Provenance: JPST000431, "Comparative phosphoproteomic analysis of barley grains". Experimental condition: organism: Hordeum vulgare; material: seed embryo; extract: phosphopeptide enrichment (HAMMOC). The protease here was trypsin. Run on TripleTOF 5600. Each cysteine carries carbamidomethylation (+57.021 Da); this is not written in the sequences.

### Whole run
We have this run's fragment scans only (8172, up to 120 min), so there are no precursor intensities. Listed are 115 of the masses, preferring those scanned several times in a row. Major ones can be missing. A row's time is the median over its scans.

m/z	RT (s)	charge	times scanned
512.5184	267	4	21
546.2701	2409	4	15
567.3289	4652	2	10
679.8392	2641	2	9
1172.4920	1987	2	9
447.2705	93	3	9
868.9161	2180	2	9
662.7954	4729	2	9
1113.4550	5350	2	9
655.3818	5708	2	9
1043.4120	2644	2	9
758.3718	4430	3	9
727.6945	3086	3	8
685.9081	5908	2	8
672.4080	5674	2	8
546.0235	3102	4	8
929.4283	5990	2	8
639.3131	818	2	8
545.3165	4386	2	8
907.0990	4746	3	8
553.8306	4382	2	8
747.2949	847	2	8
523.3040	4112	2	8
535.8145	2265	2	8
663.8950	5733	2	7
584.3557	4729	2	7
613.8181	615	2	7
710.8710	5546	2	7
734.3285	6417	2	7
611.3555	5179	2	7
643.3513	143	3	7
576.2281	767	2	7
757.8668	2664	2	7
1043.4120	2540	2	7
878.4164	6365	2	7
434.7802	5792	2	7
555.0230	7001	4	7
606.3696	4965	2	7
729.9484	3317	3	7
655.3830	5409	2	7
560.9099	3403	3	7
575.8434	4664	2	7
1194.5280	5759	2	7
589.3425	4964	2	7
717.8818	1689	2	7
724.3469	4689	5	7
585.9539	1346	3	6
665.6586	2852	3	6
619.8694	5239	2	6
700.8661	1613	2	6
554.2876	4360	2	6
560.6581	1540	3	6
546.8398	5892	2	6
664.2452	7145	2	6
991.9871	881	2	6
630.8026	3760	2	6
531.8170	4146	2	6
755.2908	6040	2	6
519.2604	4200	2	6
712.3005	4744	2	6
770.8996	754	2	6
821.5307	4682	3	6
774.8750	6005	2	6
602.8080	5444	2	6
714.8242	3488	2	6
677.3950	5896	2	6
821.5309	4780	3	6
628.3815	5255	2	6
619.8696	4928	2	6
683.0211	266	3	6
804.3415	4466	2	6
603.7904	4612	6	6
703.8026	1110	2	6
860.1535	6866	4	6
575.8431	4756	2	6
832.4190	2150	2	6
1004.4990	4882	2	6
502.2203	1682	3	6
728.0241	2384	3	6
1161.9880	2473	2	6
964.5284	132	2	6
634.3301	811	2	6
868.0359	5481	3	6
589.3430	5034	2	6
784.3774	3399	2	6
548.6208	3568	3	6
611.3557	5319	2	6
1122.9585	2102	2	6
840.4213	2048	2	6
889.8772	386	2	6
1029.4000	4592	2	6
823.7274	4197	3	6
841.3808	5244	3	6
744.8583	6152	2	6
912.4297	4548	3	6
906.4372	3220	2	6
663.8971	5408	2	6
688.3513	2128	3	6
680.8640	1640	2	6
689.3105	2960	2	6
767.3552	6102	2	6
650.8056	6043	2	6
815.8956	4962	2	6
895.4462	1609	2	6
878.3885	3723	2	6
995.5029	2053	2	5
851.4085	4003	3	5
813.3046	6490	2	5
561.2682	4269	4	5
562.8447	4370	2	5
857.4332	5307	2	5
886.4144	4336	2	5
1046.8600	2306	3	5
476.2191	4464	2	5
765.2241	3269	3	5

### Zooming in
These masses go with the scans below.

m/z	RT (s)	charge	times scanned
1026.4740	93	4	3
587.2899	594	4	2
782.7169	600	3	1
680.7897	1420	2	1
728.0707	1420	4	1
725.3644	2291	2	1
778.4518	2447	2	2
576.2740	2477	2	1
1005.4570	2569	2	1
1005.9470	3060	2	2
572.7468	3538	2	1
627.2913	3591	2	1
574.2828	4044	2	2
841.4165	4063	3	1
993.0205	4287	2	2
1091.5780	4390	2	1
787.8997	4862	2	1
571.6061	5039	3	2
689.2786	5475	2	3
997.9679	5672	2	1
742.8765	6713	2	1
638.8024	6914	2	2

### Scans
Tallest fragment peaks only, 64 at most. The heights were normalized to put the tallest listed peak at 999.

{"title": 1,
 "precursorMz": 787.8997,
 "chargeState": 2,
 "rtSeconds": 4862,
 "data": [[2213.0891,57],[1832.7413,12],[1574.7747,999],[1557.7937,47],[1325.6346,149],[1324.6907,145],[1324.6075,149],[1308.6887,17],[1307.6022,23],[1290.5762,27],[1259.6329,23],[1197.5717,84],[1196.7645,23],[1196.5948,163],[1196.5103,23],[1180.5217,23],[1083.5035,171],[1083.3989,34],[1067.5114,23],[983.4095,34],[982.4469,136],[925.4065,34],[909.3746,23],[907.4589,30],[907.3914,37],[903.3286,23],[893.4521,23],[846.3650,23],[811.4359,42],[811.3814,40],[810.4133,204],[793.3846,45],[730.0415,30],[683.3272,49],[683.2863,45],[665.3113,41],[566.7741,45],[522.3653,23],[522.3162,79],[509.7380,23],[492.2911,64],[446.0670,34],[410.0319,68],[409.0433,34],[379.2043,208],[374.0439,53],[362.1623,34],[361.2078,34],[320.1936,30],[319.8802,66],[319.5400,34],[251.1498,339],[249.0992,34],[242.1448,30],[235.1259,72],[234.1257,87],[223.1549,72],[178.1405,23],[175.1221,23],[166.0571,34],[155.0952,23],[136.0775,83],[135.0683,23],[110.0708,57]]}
Shortlist:
1. LHQITGDQCPHLR (confidence 99%)
Ions assigned: 251.1498 = b2 | 379.2043 = b3 | 810.4133 = y6 | 1083.5035 = y9 | 1196.5948 = y10 | 982.4469 = y8 | 522.3162 = y4 | 223.1549 = a2 | 492.2911 = b4 | 110.0708 = immonium H | 566.7741 = b10-H2O++ | 793.3846 = y6-NH3 | 665.3113 = y5-NH3 | 175.1221 = y1 | 893.4521 = b8 | 1307.6022 = y11-NH3

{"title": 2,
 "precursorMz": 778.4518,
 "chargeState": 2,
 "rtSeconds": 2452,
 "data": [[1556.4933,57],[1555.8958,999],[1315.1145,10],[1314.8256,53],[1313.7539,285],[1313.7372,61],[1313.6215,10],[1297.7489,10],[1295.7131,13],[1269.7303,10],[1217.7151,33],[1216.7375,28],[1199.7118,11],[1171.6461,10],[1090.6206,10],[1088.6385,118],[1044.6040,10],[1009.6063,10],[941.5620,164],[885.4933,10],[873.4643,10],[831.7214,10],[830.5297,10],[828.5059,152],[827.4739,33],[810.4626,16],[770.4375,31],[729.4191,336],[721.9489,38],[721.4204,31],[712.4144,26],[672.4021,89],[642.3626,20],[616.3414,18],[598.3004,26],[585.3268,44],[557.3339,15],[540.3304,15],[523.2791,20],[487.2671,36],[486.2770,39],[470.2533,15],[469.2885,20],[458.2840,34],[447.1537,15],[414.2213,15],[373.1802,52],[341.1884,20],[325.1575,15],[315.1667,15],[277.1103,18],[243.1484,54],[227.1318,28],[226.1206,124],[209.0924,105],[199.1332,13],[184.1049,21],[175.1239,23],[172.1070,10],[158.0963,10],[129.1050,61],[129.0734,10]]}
Shortlist:
1. NKPQFLVGPTSVLR (confidence 99%)
Ions assigned: 1555.8958 = prec | 729.4191 = y7 | 1313.7539 = y12 | 941.5620 = y9 | 828.5059 = y8 | 226.1206 = b2-NH3 | 1088.6385 = y10 | 672.4021 = y6 | 243.1484 = b2 | 585.3268 = b11++ | 827.4739 = b7 | 721.4204 = y13++ | 598.3004 = b5-NH3 | 712.4144 = y13-H2O++ | 642.3626 = PQFLVG internal | 810.4626 = b7-NH3 | 557.3339 = y5-H2O

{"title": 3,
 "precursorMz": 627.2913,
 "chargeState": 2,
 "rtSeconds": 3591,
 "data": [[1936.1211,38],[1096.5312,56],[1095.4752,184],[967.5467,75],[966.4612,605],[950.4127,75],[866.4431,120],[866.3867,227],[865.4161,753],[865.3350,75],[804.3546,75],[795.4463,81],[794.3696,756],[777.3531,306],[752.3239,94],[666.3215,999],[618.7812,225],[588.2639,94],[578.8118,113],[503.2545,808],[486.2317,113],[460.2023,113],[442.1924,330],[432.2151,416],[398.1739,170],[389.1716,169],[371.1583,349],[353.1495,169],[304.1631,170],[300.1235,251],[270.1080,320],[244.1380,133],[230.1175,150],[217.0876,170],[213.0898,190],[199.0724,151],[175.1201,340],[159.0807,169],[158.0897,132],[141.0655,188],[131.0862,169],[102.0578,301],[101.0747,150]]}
Shortlist:
1. ASETAQYAQER (confidence 99%)
Ions assigned: 666.3215 = y5 | 503.2545 = y4 | 794.3696 = y6 | 865.4161 = y7 | 966.4612 = y8 | 432.2151 = y3 | 371.1583 = b4-H2O | 175.1201 = y1 | 442.1924 = b5-H2O | 270.1080 = b3-H2O | 777.3531 = y6-NH3 | 618.7812 = prec-NH3++ | 141.0655 = b2-H2O | 304.1631 = y2 | 389.1716 = b4 | 158.0897 = y1-NH3 | 460.2023 = b5 | 486.2317 = y4-NH3 | 588.2639 = b6 | 804.3546 = b8-H2O | 950.4127 = b9

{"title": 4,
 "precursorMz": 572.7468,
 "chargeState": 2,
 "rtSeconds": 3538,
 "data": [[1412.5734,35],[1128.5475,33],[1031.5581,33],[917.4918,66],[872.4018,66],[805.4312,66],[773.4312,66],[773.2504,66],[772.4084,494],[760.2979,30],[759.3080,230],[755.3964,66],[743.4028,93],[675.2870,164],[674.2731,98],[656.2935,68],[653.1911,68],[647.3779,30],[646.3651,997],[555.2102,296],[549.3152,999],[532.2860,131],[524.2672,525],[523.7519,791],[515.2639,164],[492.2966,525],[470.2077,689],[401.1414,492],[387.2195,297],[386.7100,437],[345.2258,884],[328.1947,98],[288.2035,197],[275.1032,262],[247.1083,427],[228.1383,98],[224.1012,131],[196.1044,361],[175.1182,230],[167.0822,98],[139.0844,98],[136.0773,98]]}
Shortlist:
1. [Gln->pyro-Glu]-QYGS[Phospho]PGFGLR (confidence 99%)
Ions assigned: 549.3152 = y5 | 646.3651 = y6 | 345.2258 = y3 | 523.7519 = prec-H3PO4++ | 492.2966 = y4 | 772.4084 = y8-H3PO4 | 401.1414 = b4-H3PO4 | 386.7100 = y8-H3PO4++ | 247.1083 = a2 | 555.2102 = b6-H3PO4 | 275.1032 = b2 | 175.1182 = y1 | 759.3080 = b8-H3PO4 | 288.2035 = y2 | 532.2860 = y5-NH3 | 136.0773 = immonium Y | 328.1947 = y3-NH3 | 653.1911 = b6 | 872.4018 = b9-H3PO4

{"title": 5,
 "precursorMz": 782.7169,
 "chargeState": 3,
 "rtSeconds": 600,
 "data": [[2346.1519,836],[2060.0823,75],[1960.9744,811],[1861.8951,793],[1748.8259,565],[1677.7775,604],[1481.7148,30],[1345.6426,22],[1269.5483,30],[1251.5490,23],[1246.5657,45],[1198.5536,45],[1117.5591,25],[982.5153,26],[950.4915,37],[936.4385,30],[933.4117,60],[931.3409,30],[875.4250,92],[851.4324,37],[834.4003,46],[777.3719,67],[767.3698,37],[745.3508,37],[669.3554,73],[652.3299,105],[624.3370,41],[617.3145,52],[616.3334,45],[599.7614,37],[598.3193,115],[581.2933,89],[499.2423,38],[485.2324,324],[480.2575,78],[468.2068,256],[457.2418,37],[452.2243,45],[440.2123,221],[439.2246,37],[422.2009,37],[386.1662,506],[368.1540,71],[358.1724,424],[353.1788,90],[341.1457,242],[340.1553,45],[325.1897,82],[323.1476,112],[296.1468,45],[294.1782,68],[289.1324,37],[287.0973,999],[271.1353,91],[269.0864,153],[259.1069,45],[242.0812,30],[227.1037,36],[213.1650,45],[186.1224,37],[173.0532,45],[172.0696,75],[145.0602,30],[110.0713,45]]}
Shortlist:
1. DGNVVLAPSNPRDEHQHWFK (confidence 90%)
Ions assigned: 287.0973 = b3 | 1960.9744 = y16 | 1861.8951 = y15 | 1677.7775 = y13 | 1748.8259 = y14 | 386.1662 = b4 | 358.1724 = a4 | 485.2324 = b5 | 468.2068 = b5-NH3 | 269.0864 = b3-H2O | 598.3193 = b6 | 652.3299 = b7-NH3 | 581.2933 = b6-NH3 | 480.2575 = y3 | 172.0696 = GN internal | 669.3554 = b7 | 368.1540 = b4-H2O | 294.1782 = y2 | 617.3145 = y4 | 110.0713 = immonium H | 173.0532 = b2 | 259.1069 = a3 | 145.0602 = a2

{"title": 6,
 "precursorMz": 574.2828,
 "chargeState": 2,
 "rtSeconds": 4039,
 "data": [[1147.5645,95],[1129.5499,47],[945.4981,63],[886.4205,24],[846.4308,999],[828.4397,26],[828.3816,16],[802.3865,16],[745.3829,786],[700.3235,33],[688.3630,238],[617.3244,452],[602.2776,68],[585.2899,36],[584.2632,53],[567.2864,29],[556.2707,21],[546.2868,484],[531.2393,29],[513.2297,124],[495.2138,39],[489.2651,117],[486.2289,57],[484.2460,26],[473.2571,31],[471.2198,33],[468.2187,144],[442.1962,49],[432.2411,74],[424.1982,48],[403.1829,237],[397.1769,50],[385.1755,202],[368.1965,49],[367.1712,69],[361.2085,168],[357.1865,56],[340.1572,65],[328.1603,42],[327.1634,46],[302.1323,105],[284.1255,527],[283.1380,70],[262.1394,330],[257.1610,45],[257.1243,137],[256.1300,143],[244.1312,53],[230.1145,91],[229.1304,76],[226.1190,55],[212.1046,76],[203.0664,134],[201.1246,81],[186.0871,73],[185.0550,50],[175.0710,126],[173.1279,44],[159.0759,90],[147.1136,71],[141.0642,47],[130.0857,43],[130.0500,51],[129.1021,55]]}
Shortlist:
1. DSVTGAAGGAVDK (confidence 99%)
Ions assigned: 846.4308 = y10 | 745.3829 = y9 | 284.1255 = b3-H2O | 546.2868 = y6 | 617.3244 = y7 | 262.1394 = y2 | 688.3630 = y8 | 403.1829 = b4 | 385.1755 = b4-H2O | 361.2085 = y3 | 257.1243 = GAAG internal | 203.0664 = b2 | 175.0710 = a2 | 513.2297 = b6-H2O | 489.2651 = y5 | 302.1323 = b3 | 1147.5645 = prec | 230.1145 = TGA internal | 159.0759 = TG internal | 201.1246 = VT internal | 212.1046 = TGA-H2O internal | 432.2411 = y4 | 186.0871 = AGG internal | 147.1136 = y1 | 602.2776 = b7 | 945.4981 = y11 | 129.1021 = y1-H2O | 584.2632 = b7-H2O | 244.1312 = y2-H2O | 185.0550 = b2-H2O | 442.1962 = b5-H2O | 141.0642 = TG-H2O internal | 173.1279 = VT-CO internal | 130.0857 = y1-NH3 | 473.2571 = y11++ | 531.2393 = b6 | 886.4205 = b11

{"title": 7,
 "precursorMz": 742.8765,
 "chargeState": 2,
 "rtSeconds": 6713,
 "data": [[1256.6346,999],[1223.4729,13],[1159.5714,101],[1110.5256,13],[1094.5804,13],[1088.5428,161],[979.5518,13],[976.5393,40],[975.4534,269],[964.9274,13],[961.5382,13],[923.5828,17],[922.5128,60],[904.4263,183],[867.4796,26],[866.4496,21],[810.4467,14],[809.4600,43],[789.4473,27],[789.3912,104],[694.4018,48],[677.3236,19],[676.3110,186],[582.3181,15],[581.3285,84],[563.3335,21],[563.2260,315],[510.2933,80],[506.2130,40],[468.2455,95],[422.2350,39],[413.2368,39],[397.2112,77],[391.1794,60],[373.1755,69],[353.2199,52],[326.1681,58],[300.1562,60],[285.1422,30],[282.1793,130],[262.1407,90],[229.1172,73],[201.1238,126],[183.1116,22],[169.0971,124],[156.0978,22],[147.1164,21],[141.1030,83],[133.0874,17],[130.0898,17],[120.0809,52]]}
Shortlist:
1. DIPALADLIGDEDK (confidence 95%)
Ions assigned: 1256.6346 = y12 | 563.2260 = y5 | 975.4534 = y9 | 676.3110 = y6 | 904.4263 = y8 | 1088.5428 = y10 | 282.1793 = IPA internal | 201.1238 = a2 | 169.0971 = PA internal | 789.3912 = y7 | 1159.5714 = y11 | 468.2455 = PALAD internal | 262.1407 = y2 | 581.3285 = b6 | 141.1030 = PA-CO internal | 510.2933 = b5 | 397.2112 = b4 | 229.1172 = b2 | 373.1755 = y3-H2O | 922.5128 = b9 | 300.1562 = LAD internal | 391.1794 = y3 | 326.1681 = b3 | 353.2199 = PALA internal | 506.2130 = y4 | 413.2368 = LADL internal | 961.5382 = b10-H2O | 979.5518 = b10 | 1094.5804 = b11

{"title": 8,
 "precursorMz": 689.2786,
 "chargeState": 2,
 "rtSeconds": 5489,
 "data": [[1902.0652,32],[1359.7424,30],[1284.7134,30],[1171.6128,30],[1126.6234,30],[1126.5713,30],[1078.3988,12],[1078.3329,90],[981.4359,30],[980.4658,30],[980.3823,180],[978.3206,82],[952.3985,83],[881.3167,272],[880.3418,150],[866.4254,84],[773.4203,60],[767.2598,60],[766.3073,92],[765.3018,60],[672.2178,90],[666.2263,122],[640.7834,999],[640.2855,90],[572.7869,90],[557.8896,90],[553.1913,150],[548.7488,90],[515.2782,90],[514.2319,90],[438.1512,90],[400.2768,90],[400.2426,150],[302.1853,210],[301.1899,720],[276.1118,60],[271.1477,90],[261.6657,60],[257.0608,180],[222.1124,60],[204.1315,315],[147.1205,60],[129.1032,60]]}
Shortlist:
1. [Acetyl]-AAS[Phospho]CHDVDVPGK (confidence 99%)
Ions assigned: 301.1899 = y3 | 204.1315 = y2 | 880.3418 = b8-H3PO4 | 666.2263 = b6-H3PO4 | 515.2782 = y5 | 640.2855 = prec-H3PO4++ | 866.4254 = y8 | 978.3206 = b8 | 765.3018 = b7-H3PO4

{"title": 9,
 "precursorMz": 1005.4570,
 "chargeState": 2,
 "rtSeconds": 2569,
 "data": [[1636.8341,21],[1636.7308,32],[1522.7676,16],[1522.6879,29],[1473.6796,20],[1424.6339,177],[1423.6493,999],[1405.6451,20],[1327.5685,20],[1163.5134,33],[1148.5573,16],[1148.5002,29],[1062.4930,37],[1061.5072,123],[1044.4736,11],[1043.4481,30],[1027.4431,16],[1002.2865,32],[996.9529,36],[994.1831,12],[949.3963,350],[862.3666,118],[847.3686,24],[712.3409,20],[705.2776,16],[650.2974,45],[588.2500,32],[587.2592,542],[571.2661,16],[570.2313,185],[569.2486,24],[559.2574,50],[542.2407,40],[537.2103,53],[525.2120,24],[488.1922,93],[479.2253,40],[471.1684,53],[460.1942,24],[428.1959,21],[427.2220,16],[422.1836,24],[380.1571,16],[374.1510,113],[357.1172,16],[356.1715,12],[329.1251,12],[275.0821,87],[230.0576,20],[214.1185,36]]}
Shortlist:
1. CNVNVPYTISPDIDCSR (confidence 99%)
Ions assigned: 1423.6493 = y12 | 587.2592 = b5 | 949.3963 = y8 | 570.2313 = b5-NH3 | 1061.5072 = b9 | 862.3666 = y7 | 374.1510 = b3 | 488.1922 = b4 | 275.0821 = b2 | 471.1684 = b4-NH3 | 537.2103 = y4 | 650.2974 = y5 | 1062.4930 = y9 | 214.1185 = NV internal | 996.9529 = prec-NH3++ | 1163.5134 = y10 | 1636.7308 = y14 | 422.1836 = y3 | 460.1942 = a4 | 569.2486 = b5-H2O | 847.3686 = b7 | 712.3409 = y12++ | 1473.6796 = b13 | 1405.6451 = y12-H2O | 1148.5573 = b10 | 357.1172 = b3-NH3 | 1044.4736 = b9-NH3

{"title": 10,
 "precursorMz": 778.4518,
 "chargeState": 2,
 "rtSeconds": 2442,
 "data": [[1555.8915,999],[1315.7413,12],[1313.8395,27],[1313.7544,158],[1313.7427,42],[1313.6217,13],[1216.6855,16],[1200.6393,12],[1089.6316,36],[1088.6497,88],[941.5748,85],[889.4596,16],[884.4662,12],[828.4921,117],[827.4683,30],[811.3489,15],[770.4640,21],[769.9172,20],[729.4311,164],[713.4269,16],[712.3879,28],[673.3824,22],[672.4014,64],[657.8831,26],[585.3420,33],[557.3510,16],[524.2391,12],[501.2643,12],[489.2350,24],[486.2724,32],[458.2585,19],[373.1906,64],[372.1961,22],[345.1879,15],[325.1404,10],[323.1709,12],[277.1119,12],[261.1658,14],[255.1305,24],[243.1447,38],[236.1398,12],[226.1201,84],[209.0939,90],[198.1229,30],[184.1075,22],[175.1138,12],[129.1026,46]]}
Same precursor as scan 2 and at about the same time. The peaks in common include that scan's b2, b7, y6, y8, y9, y10 and y12.
Shortlist:
1. NKPQFLVGPTSVLR (confidence 99%)
Ions assigned: 1555.8915 = prec | 1313.7544 = y12 | 828.4921 = y8 | 1088.6497 = y10 | 941.5748 = y9 | 226.1201 = b2-NH3 | 672.4014 = y6 | 243.1447 = b2 | 585.3420 = PQFLV internal | 486.2724 = PQFL internal | 827.4683 = b7 | 323.1709 = b3-NH3

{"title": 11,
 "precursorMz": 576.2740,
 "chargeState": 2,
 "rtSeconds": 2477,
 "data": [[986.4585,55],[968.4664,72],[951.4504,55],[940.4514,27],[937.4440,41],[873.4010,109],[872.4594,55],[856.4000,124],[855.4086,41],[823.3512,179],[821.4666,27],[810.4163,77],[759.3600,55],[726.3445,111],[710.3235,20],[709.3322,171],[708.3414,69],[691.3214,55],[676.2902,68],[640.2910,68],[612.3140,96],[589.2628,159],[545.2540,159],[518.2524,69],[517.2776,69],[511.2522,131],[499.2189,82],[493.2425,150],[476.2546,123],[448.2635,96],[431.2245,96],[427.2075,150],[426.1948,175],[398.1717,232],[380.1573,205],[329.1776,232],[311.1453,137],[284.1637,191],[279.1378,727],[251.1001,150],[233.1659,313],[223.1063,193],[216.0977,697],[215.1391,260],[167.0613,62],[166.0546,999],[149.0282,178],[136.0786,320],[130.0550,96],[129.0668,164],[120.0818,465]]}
Shortlist:
1. TNIFSYFLM[Oxidation] (confidence 99%)
Ions assigned: 166.0546 = y1 | 279.1378 = y2 | 216.0977 = b2 | 120.0818 = immonium F | 136.0786 = immonium Y | 215.1391 = y2-CH4SO | 329.1776 = b3 | 398.1717 = FSY internal | 380.1573 = FSY-H2O internal | 223.1063 = SY-CO internal | 709.3322 = b6-NH3 | 589.2628 = y4 | 251.1001 = SY internal | 511.2522 = IFSY internal | 856.4000 = b7-NH3 | 476.2546 = b4 | 726.3445 = b6 | 873.4010 = b7 | 708.3414 = b6-H2O | 676.2902 = y5 | 872.4594 = y7-CH4SO | 855.4086 = b7-H2O

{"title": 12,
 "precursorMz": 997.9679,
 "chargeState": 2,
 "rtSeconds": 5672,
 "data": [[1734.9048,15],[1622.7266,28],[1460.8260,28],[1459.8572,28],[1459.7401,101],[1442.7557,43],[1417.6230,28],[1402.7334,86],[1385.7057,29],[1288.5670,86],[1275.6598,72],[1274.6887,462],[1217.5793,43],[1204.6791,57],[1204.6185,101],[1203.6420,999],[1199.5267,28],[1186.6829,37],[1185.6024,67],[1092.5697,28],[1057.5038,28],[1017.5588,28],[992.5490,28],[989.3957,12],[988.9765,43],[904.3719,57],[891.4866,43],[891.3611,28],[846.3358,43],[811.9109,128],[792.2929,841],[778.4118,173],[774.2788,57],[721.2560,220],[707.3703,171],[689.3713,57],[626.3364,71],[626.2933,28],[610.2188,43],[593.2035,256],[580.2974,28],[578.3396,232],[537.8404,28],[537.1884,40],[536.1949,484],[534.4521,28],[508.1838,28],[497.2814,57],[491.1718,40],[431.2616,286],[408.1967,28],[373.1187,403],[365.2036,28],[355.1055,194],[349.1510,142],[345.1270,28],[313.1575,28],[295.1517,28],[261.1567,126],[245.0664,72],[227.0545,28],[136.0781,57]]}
Shortlist:
1. CTQ[Ammonia-loss]YGQAPNTLAEFGLNK (confidence 70%)
Ions assigned: 1203.6420 = y11 | 792.2929 = b7 | 1274.6887 = y12 | 373.1187 = b3 | 431.2616 = y4 | 593.2035 = b5 | 578.3396 = y5 | 721.2560 = b6 | 355.1055 = b3-H2O | 778.4118 = y7 | 707.3703 = y6 | 349.1510 = YGQ internal | 811.9109 = y15++ | 261.1567 = y2 | 1459.7401 = y14 | 1288.5670 = b12 | 1402.7334 = y13 | 136.0781 = immonium Y | 689.3713 = y6-H2O | 774.2788 = b7-H2O | 891.4866 = y8 | 988.9765 = prec-H2O++ | 1442.7557 = y14-NH3 | 1385.7057 = y13-NH3 | 345.1270 = a3 | 992.5490 = y9 | 1199.5267 = b11-H2O | 1417.6230 = b13

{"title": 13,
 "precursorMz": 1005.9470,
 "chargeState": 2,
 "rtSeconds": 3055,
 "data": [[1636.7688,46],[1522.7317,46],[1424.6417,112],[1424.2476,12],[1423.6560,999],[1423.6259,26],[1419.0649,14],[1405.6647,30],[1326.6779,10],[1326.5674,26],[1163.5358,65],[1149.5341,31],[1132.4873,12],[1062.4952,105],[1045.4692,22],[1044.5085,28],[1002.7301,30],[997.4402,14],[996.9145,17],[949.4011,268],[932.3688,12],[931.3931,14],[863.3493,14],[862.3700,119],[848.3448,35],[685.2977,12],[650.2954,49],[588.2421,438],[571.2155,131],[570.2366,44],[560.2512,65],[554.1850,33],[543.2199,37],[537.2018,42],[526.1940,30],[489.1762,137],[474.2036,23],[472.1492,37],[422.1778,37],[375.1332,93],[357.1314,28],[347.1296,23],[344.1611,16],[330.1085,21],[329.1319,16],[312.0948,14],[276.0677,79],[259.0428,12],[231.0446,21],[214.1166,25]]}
Relative to scan 9, this peptide measures about 0.98 Da heavier. Recurring here: that scan's y3, y4, y5, y7, y10 and y12. Moved by the same mass: that scan's b2 to 276.0677, b3 to 375.1332, b4 to 489.1762, b5 to 588.2421, b7 to 848.3448.
Shortlist:
1. CN[Deamidated]VNVPYTISPDIDCSR (confidence 99%)
Ions assigned: 1423.6560 = y12 | 588.2421 = b5 | 949.4011 = b8 | 489.1762 = b4 | 571.2155 = b5-NH3 | 862.3700 = y7 | 1062.4952 = b9 | 375.1332 = b3 | 276.0677 = b2 | 560.2512 = a5 | 1163.5358 = y10 | 650.2954 = y5 | 1522.7317 = y13 | 1636.7688 = y14 | 570.2366 = b5-H2O | 537.2018 = y4 | 422.1778 = y3 | 472.1492 = b4-NH3 | 848.3448 = b7 | 1149.5341 = b10 | 1405.6647 = y12-H2O | 214.1166 = VN internal | 1045.4692 = b9-NH3 | 997.4402 = prec-NH3++ | 931.3931 = b8-H2O | 685.2977 = b6 | 259.0428 = b2-NH3 | 932.3688 = b8-NH3 | 1132.4873 = b10-NH3

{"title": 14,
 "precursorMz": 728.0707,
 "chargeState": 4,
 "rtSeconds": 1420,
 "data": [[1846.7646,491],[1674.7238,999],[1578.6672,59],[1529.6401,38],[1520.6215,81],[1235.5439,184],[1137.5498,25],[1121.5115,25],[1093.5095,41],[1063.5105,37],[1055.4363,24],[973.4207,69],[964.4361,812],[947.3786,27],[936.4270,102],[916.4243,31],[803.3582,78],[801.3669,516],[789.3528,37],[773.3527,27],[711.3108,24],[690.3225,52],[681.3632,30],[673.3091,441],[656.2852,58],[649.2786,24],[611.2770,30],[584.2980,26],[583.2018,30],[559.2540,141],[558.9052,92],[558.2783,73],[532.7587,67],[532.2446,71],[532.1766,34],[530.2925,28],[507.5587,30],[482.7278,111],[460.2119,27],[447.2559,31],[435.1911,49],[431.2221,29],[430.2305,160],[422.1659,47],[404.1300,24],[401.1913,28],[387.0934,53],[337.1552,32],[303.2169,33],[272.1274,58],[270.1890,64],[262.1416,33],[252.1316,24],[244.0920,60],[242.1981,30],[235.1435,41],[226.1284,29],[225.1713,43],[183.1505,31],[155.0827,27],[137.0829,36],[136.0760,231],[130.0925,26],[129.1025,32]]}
Shortlist:
1. RICQDQYVGDPGPICRPWECCDK (confidence 99%)
Ions assigned: 1674.7238 = y13 | 964.4361 = b7 | 801.3669 = b6 | 1846.7646 = y15 | 673.3091 = b5 | 136.0760 = immonium Y | 1235.5439 = b10 | 430.2305 = b3 | 482.7278 = b7++ | 558.9052 = y13+++ | 1520.6215 = y11 | 558.2783 = b4 | 532.2446 = b8++ | 973.4207 = y16++ | 270.1890 = b2 | 244.0920 = QD internal | 656.2852 = b5-NH3 | 422.1659 = y3 | 1063.5105 = b8 | 262.1416 = y2 | 337.1552 = b5++ | 129.1025 = y1-H2O | 242.1981 = a2 | 507.5587 = y11+++ | 401.1913 = b6++ | 155.0827 = PG internal | 649.2786 = y16+++ | 252.1316 = PGP internal

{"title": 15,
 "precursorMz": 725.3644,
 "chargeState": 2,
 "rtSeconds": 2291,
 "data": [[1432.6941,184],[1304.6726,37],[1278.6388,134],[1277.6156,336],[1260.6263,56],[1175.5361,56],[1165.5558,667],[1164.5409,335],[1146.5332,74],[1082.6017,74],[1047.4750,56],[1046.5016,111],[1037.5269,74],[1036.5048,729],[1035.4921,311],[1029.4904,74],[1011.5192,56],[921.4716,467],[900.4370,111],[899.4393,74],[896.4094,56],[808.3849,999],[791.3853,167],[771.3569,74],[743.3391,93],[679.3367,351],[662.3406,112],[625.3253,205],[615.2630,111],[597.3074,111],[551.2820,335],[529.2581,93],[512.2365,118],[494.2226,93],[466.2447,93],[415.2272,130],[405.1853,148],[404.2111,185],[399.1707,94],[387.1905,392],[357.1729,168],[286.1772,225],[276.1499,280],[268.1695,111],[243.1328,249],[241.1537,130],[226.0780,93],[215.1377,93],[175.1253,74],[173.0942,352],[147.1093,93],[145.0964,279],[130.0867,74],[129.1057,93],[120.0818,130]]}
Shortlist:
1. TALENLEQFQEK (confidence 99%)
Ions assigned: 808.3849 = y6 | 921.4716 = y7 | 387.1905 = y3-NH3 | 173.0942 = b2 | 679.3367 = y5 | 1277.6156 = y10 | 551.2820 = y4 | 1164.5409 = y9 | 1035.4921 = y8 | 276.1499 = y2 | 145.0964 = a2 | 243.1328 = LE internal | 286.1772 = b3 | 625.3253 = b6-NH3 | 404.2111 = y3 | 357.1729 = LEN internal | 120.0818 = immonium F | 512.2365 = b5-NH3 | 268.1695 = b3-H2O | 1046.5016 = b9 | 147.1093 = y1 | 215.1377 = LE-CO internal | 529.2581 = b5 | 130.0867 = y1-NH3 | 899.4393 = b8 | 1029.4904 = b9-NH3 | 1146.5332 = y9-H2O | 1260.6263 = y10-NH3

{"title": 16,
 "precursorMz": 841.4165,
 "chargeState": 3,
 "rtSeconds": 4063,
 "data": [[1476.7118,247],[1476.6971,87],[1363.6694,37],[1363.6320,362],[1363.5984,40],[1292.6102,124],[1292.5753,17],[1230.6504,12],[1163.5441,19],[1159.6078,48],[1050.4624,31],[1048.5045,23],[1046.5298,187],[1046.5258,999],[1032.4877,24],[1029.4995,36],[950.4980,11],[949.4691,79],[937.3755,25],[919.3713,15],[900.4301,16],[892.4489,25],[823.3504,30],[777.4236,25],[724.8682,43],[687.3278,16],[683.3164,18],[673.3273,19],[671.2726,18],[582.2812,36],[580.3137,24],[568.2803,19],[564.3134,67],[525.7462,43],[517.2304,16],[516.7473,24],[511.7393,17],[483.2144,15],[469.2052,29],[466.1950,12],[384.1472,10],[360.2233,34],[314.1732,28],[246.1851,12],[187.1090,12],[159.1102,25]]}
Shortlist:
1. SVEMHHESLLEALPGDNVGFNVK (confidence 99%)
Ions assigned: 1046.5258 = y10 | 1363.6320 = b12 | 1476.7118 = b13 | 1292.6102 = b11 | 949.4691 = y9 | 564.3134 = y5 | 1159.6078 = y11 | 525.7462 = b9++ | 582.2812 = b10++ | 1029.4995 = y10-NH3 | 360.2233 = y3 | 1050.4624 = b9 | 314.1732 = LEA internal | 892.4489 = y8 | 777.4236 = y7 | 159.1102 = a2 | 937.3755 = b8 | 580.3137 = y11++ | 1163.5441 = b10 | 673.3273 = b12-H2O++ | 919.3713 = b8-H2O | 187.1090 = b2 | 246.1851 = y2 | 1230.6504 = y12

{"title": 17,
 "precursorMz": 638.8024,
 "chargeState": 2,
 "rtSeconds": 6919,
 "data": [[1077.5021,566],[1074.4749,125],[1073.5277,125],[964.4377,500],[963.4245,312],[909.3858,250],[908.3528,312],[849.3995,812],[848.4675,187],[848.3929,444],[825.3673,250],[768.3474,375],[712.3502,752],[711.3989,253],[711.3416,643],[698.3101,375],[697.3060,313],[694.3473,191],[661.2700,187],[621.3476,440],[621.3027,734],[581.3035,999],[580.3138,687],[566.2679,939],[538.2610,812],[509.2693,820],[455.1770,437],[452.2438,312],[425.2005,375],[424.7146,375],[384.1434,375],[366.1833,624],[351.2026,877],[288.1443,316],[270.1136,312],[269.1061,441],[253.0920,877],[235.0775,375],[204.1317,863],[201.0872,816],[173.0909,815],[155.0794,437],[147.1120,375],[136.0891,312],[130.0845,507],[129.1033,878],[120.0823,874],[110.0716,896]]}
Shortlist:
1. AELDHMAGTFGK (confidence 99%)
Ions assigned: 566.2679 = b5 | 110.0716 = immonium H | 129.1033 = y1-H2O | 253.0920 = DH internal | 351.2026 = y3 | 120.0823 = immonium F | 204.1317 = y2 | 509.2693 = y5 | 201.0872 = b2 | 173.0909 = a2 | 538.2610 = a5 | 580.3138 = y6 | 711.3416 = y7 | 130.0845 = y1-NH3 | 848.3929 = y8 | 269.1061 = HM internal | 147.1120 = y1 | 424.7146 = y8++ | 768.3474 = b7 | 697.3060 = b6 | 452.2438 = y4 | 963.4245 = y9 | 825.3673 = b8

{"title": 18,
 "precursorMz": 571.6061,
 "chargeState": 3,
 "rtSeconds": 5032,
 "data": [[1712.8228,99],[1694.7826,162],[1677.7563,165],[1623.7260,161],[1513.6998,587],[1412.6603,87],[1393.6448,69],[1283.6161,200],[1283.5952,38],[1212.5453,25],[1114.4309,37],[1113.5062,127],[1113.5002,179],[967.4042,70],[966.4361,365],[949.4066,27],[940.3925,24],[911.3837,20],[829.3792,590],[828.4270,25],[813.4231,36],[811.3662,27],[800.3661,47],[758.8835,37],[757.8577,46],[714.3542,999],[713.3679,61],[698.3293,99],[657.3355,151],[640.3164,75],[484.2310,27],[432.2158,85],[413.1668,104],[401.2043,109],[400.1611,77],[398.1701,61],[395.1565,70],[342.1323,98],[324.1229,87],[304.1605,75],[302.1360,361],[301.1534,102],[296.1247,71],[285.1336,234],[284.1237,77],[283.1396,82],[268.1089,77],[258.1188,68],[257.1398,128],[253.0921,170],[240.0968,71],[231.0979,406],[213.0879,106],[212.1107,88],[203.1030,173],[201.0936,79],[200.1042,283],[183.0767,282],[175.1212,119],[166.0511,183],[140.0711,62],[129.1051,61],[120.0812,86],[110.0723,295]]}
Shortlist:
1. AQTEAVFHDGPQQQ[Deamidated]R (confidence 95%)
Ions assigned: 714.3542 = y6 | 829.3792 = y7 | 1513.6998 = y13 | 231.0979 = TE internal | 966.4361 = y8 | 302.1360 = TEA internal | 110.0723 = immonium H | 200.1042 = b2 | 183.0767 = b2-NH3 | 285.1336 = FH internal | 1283.6161 = y11 | 203.1030 = TE-CO internal | 253.0921 = HD internal | 1623.7260 = y14-H2O | 657.3355 = y5 | 257.1398 = FH-CO internal | 1113.5062 = y9 | 175.1212 = y1 | 401.2043 = TEAV internal | 213.0879 = TE-H2O internal | 413.1668 = b4-NH3 | 301.1534 = b3 | 698.3293 = y12-NH3++ | 1412.6603 = y12 | 120.0812 = immonium F | 432.2158 = y3 | 283.1396 = b3-H2O | 284.1237 = b3-NH3 | 400.1611 = FHD internal | 640.3164 = y5-NH3 | 304.1605 = y2 | 398.1701 = DGPQ internal | 811.3662 = y7-H2O | 949.4066 = y8-NH3

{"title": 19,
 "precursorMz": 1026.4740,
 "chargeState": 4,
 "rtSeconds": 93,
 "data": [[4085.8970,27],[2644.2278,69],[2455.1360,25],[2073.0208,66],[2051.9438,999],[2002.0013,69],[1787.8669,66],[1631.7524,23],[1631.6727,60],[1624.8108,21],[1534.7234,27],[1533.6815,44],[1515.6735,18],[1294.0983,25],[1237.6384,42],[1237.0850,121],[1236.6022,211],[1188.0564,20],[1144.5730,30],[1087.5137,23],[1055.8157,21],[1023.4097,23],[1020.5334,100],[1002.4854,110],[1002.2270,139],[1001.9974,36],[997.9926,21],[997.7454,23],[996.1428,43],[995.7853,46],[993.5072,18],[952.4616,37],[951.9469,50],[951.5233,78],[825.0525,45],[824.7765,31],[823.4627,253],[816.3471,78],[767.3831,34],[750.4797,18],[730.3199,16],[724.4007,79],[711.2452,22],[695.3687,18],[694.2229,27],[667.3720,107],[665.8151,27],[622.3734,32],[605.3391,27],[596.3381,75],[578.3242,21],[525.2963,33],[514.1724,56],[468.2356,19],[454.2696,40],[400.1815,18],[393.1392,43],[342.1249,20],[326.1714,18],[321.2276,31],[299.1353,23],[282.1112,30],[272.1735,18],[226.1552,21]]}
Shortlist: unidentified

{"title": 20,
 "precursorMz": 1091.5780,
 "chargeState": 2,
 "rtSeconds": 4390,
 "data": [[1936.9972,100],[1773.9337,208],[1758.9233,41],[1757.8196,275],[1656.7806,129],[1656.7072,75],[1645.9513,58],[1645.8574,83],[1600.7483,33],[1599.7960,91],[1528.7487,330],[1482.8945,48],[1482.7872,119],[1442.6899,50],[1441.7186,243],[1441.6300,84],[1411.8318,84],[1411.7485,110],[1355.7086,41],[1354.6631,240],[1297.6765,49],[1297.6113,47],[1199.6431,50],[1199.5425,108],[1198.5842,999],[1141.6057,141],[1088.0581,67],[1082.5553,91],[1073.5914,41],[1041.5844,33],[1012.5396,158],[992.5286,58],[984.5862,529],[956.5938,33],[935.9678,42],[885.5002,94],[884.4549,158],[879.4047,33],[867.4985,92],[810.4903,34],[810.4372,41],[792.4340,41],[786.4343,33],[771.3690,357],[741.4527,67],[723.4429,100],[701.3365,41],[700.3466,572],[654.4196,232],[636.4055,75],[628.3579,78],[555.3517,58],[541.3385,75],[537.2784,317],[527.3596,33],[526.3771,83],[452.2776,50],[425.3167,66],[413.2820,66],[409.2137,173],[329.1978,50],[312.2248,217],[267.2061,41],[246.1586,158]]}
Shortlist:
1. VVLITGASSGVGEQIAYQYAR (confidence 99%)
Ions assigned: 1198.5842 = y10 | 700.3466 = y5 | 984.5862 = b11 | 771.3690 = y6 | 1528.7487 = y14 | 537.2784 = y4 | 1757.8196 = y17 | 1441.7186 = y13 | 1354.6631 = y12 | 654.4196 = b7 | 312.2248 = b3 | 1773.9337 = b18 | 409.2137 = y3 | 884.4549 = y7 | 246.1586 = y2 | 1012.5396 = y8 | 1656.7806 = y16 | 1482.7872 = b16 | 723.4429 = b8-H2O | 1936.9972 = b19 | 885.5002 = b10 | 867.4985 = b10-H2O | 1082.5553 = prec-H2O++ | 1599.7960 = y15 | 1645.8574 = b17 | 636.4055 = b7-H2O | 741.4527 = b8 | 425.3167 = b4 | 992.5286 = y19++ | 1297.6765 = y11 | 935.9678 = y18++ | 1041.5844 = b12

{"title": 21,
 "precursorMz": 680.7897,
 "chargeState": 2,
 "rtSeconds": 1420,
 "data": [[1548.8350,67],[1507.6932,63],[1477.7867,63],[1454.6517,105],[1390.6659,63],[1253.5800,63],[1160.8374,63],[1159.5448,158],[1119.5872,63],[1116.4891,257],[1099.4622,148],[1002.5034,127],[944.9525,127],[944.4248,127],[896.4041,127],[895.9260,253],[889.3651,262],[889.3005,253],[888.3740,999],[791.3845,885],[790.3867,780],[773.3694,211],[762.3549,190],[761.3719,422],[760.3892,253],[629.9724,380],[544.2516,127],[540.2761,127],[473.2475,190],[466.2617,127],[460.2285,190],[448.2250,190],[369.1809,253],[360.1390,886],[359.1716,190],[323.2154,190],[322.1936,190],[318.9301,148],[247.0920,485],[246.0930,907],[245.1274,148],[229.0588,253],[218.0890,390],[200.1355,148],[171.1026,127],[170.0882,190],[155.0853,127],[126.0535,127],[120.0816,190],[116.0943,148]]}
Shortlist:
1. NMNLPNTSS[Phospho]FR (confidence 45%)
2. NMNLPNTS[Phospho]SFR (confidence 30%)
3. NMNLPNT[Phospho]SSFR (confidence 15%)
Ions assigned for the first candidate: 888.3740 = y7 | 246.0930 = b2 | 360.1390 = b3 | 790.3867 = y7-H3PO4 | 120.0816 = immonium F | 322.1936 = y2 | 359.1716 = MNL internal

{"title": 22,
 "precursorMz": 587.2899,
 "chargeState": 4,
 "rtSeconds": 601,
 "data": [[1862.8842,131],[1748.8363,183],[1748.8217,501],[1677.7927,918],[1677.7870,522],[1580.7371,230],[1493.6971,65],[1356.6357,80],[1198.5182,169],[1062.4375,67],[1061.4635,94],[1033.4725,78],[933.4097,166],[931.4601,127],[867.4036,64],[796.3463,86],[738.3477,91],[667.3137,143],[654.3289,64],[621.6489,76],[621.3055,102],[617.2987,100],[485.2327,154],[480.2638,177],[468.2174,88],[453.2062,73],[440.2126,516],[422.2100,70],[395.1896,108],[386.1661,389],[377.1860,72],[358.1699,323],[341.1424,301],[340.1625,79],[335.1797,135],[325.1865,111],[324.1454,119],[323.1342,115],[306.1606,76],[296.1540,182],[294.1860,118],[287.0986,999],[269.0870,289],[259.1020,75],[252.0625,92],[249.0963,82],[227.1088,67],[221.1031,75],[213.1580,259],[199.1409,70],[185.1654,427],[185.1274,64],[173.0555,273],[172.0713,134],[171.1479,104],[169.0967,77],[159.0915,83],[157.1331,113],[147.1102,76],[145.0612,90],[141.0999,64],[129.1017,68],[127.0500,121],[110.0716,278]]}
The same neutral mass as scan 5, at another charge and at about the same time. Shared peaks include that scan's b2, b3, b4, b5, y2, y3, y13 and y14.
Shortlist:
1. DGNVVLAPSNPRDEHQHWFK (confidence 99%)
Ions assigned: 287.0986 = b3 | 1677.7870 = y13 | 1748.8217 = y14 | 185.1654 = VL-CO internal | 386.1661 = b4 | 358.1699 = a4 | 269.0870 = b3-H2O | 110.0716 = immonium H | 173.0555 = b2 | 213.1580 = VL internal | 1580.7371 = y12 | 480.2638 = y3 | 485.2327 = b5 | 667.3137 = PSNPRD internal | 172.0713 = GN internal | 931.4601 = y15++ | 324.1454 = HW internal | 294.1860 = y2 | 157.1331 = LA-CO internal | 621.3055 = y15+++ | 738.3477 = y11-H2O++ | 145.0612 = a2 | 159.0915 = immonium W | 169.0967 = AP internal | 147.1102 = y1 | 259.1020 = a3 | 129.1017 = y1-H2O | 1493.6971 = y11 | 185.1274 = LA internal | 654.3289 = y16+++

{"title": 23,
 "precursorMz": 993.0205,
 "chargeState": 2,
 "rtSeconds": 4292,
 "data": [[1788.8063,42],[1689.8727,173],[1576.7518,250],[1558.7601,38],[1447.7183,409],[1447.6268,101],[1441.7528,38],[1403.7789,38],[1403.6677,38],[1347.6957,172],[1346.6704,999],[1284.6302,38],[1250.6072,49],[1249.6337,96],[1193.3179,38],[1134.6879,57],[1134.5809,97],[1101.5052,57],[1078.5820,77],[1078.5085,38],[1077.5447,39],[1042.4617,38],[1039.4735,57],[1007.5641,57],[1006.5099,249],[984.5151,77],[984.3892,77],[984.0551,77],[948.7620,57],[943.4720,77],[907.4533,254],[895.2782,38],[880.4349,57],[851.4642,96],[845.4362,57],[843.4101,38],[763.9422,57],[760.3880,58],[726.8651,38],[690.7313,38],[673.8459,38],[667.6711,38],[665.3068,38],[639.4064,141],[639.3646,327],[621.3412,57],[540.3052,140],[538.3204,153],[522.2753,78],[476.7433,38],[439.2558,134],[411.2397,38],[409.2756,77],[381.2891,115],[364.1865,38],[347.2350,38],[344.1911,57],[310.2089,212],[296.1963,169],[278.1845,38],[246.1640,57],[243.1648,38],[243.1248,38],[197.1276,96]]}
Shortlist:
1. VPVLETPDGAVFESNAIAR (confidence 99%)
Ions assigned: 1346.6704 = y13 | 1447.7183 = y14 | 639.3646 = b6 | 907.4533 = y8 | 1576.7518 = y15 | 310.2089 = PVL internal | 1689.8727 = y16 | 296.1963 = b3 | 538.3204 = b5 | 540.3052 = PVLET internal | 439.2558 = PVLE internal | 1134.5809 = y11 | 197.1276 = b2 | 851.4642 = b8 | 1249.6337 = y12 | 409.2756 = b4 | 943.4720 = y18++ | 984.5151 = prec-NH3++ | 1078.5820 = b11 | 760.3880 = y7 | 845.4362 = y16++ | 278.1845 = b3-H2O | 673.8459 = y13++ | 1558.7601 = y15-H2O

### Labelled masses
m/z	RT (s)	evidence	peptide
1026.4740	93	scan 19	unlabelled
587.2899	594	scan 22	DGNVVLAPSNPRDEHQHWFK
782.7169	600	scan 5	DGNVVLAPSNPRDEHQHWFK
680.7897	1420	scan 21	NMNLPNTSS[Phospho]FR (site uncertain)
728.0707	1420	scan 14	RICQDQYVGDPGPICRPWECCDK
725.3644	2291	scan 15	TALENLEQFQEK
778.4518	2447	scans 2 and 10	NKPQFLVGPTSVLR
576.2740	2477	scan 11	TNIFSYFLM[Oxidation]
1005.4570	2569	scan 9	CNVNVPYTISPDIDCSR
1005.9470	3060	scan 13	CN[Deamidated]VNVPYTISPDIDCSR
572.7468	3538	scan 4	[Gln->pyro-Glu]-QYGS[Phospho]PGFGLR
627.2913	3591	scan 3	ASETAQYAQER
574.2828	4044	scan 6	DSVTGAAGGAVDK
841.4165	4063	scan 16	SVEMHHESLLEALPGDNVGFNVK
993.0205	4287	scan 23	VPVLETPDGAVFESNAIAR
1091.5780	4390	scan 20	VVLITGASSGVGEQIAYQYAR
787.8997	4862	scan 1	LHQITGDQCPHLR
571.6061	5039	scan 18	AQTEAVFHDGPQQQ[Deamidated]R
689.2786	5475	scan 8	[Acetyl]-AAS[Phospho]CHDVDVPGK
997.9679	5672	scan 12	CTQ[Ammonia-loss]YGQAPNTLAEFGLNK (uncertain)
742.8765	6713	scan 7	DIPALADLIGDEDK
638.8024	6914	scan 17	AELDHMAGTFGK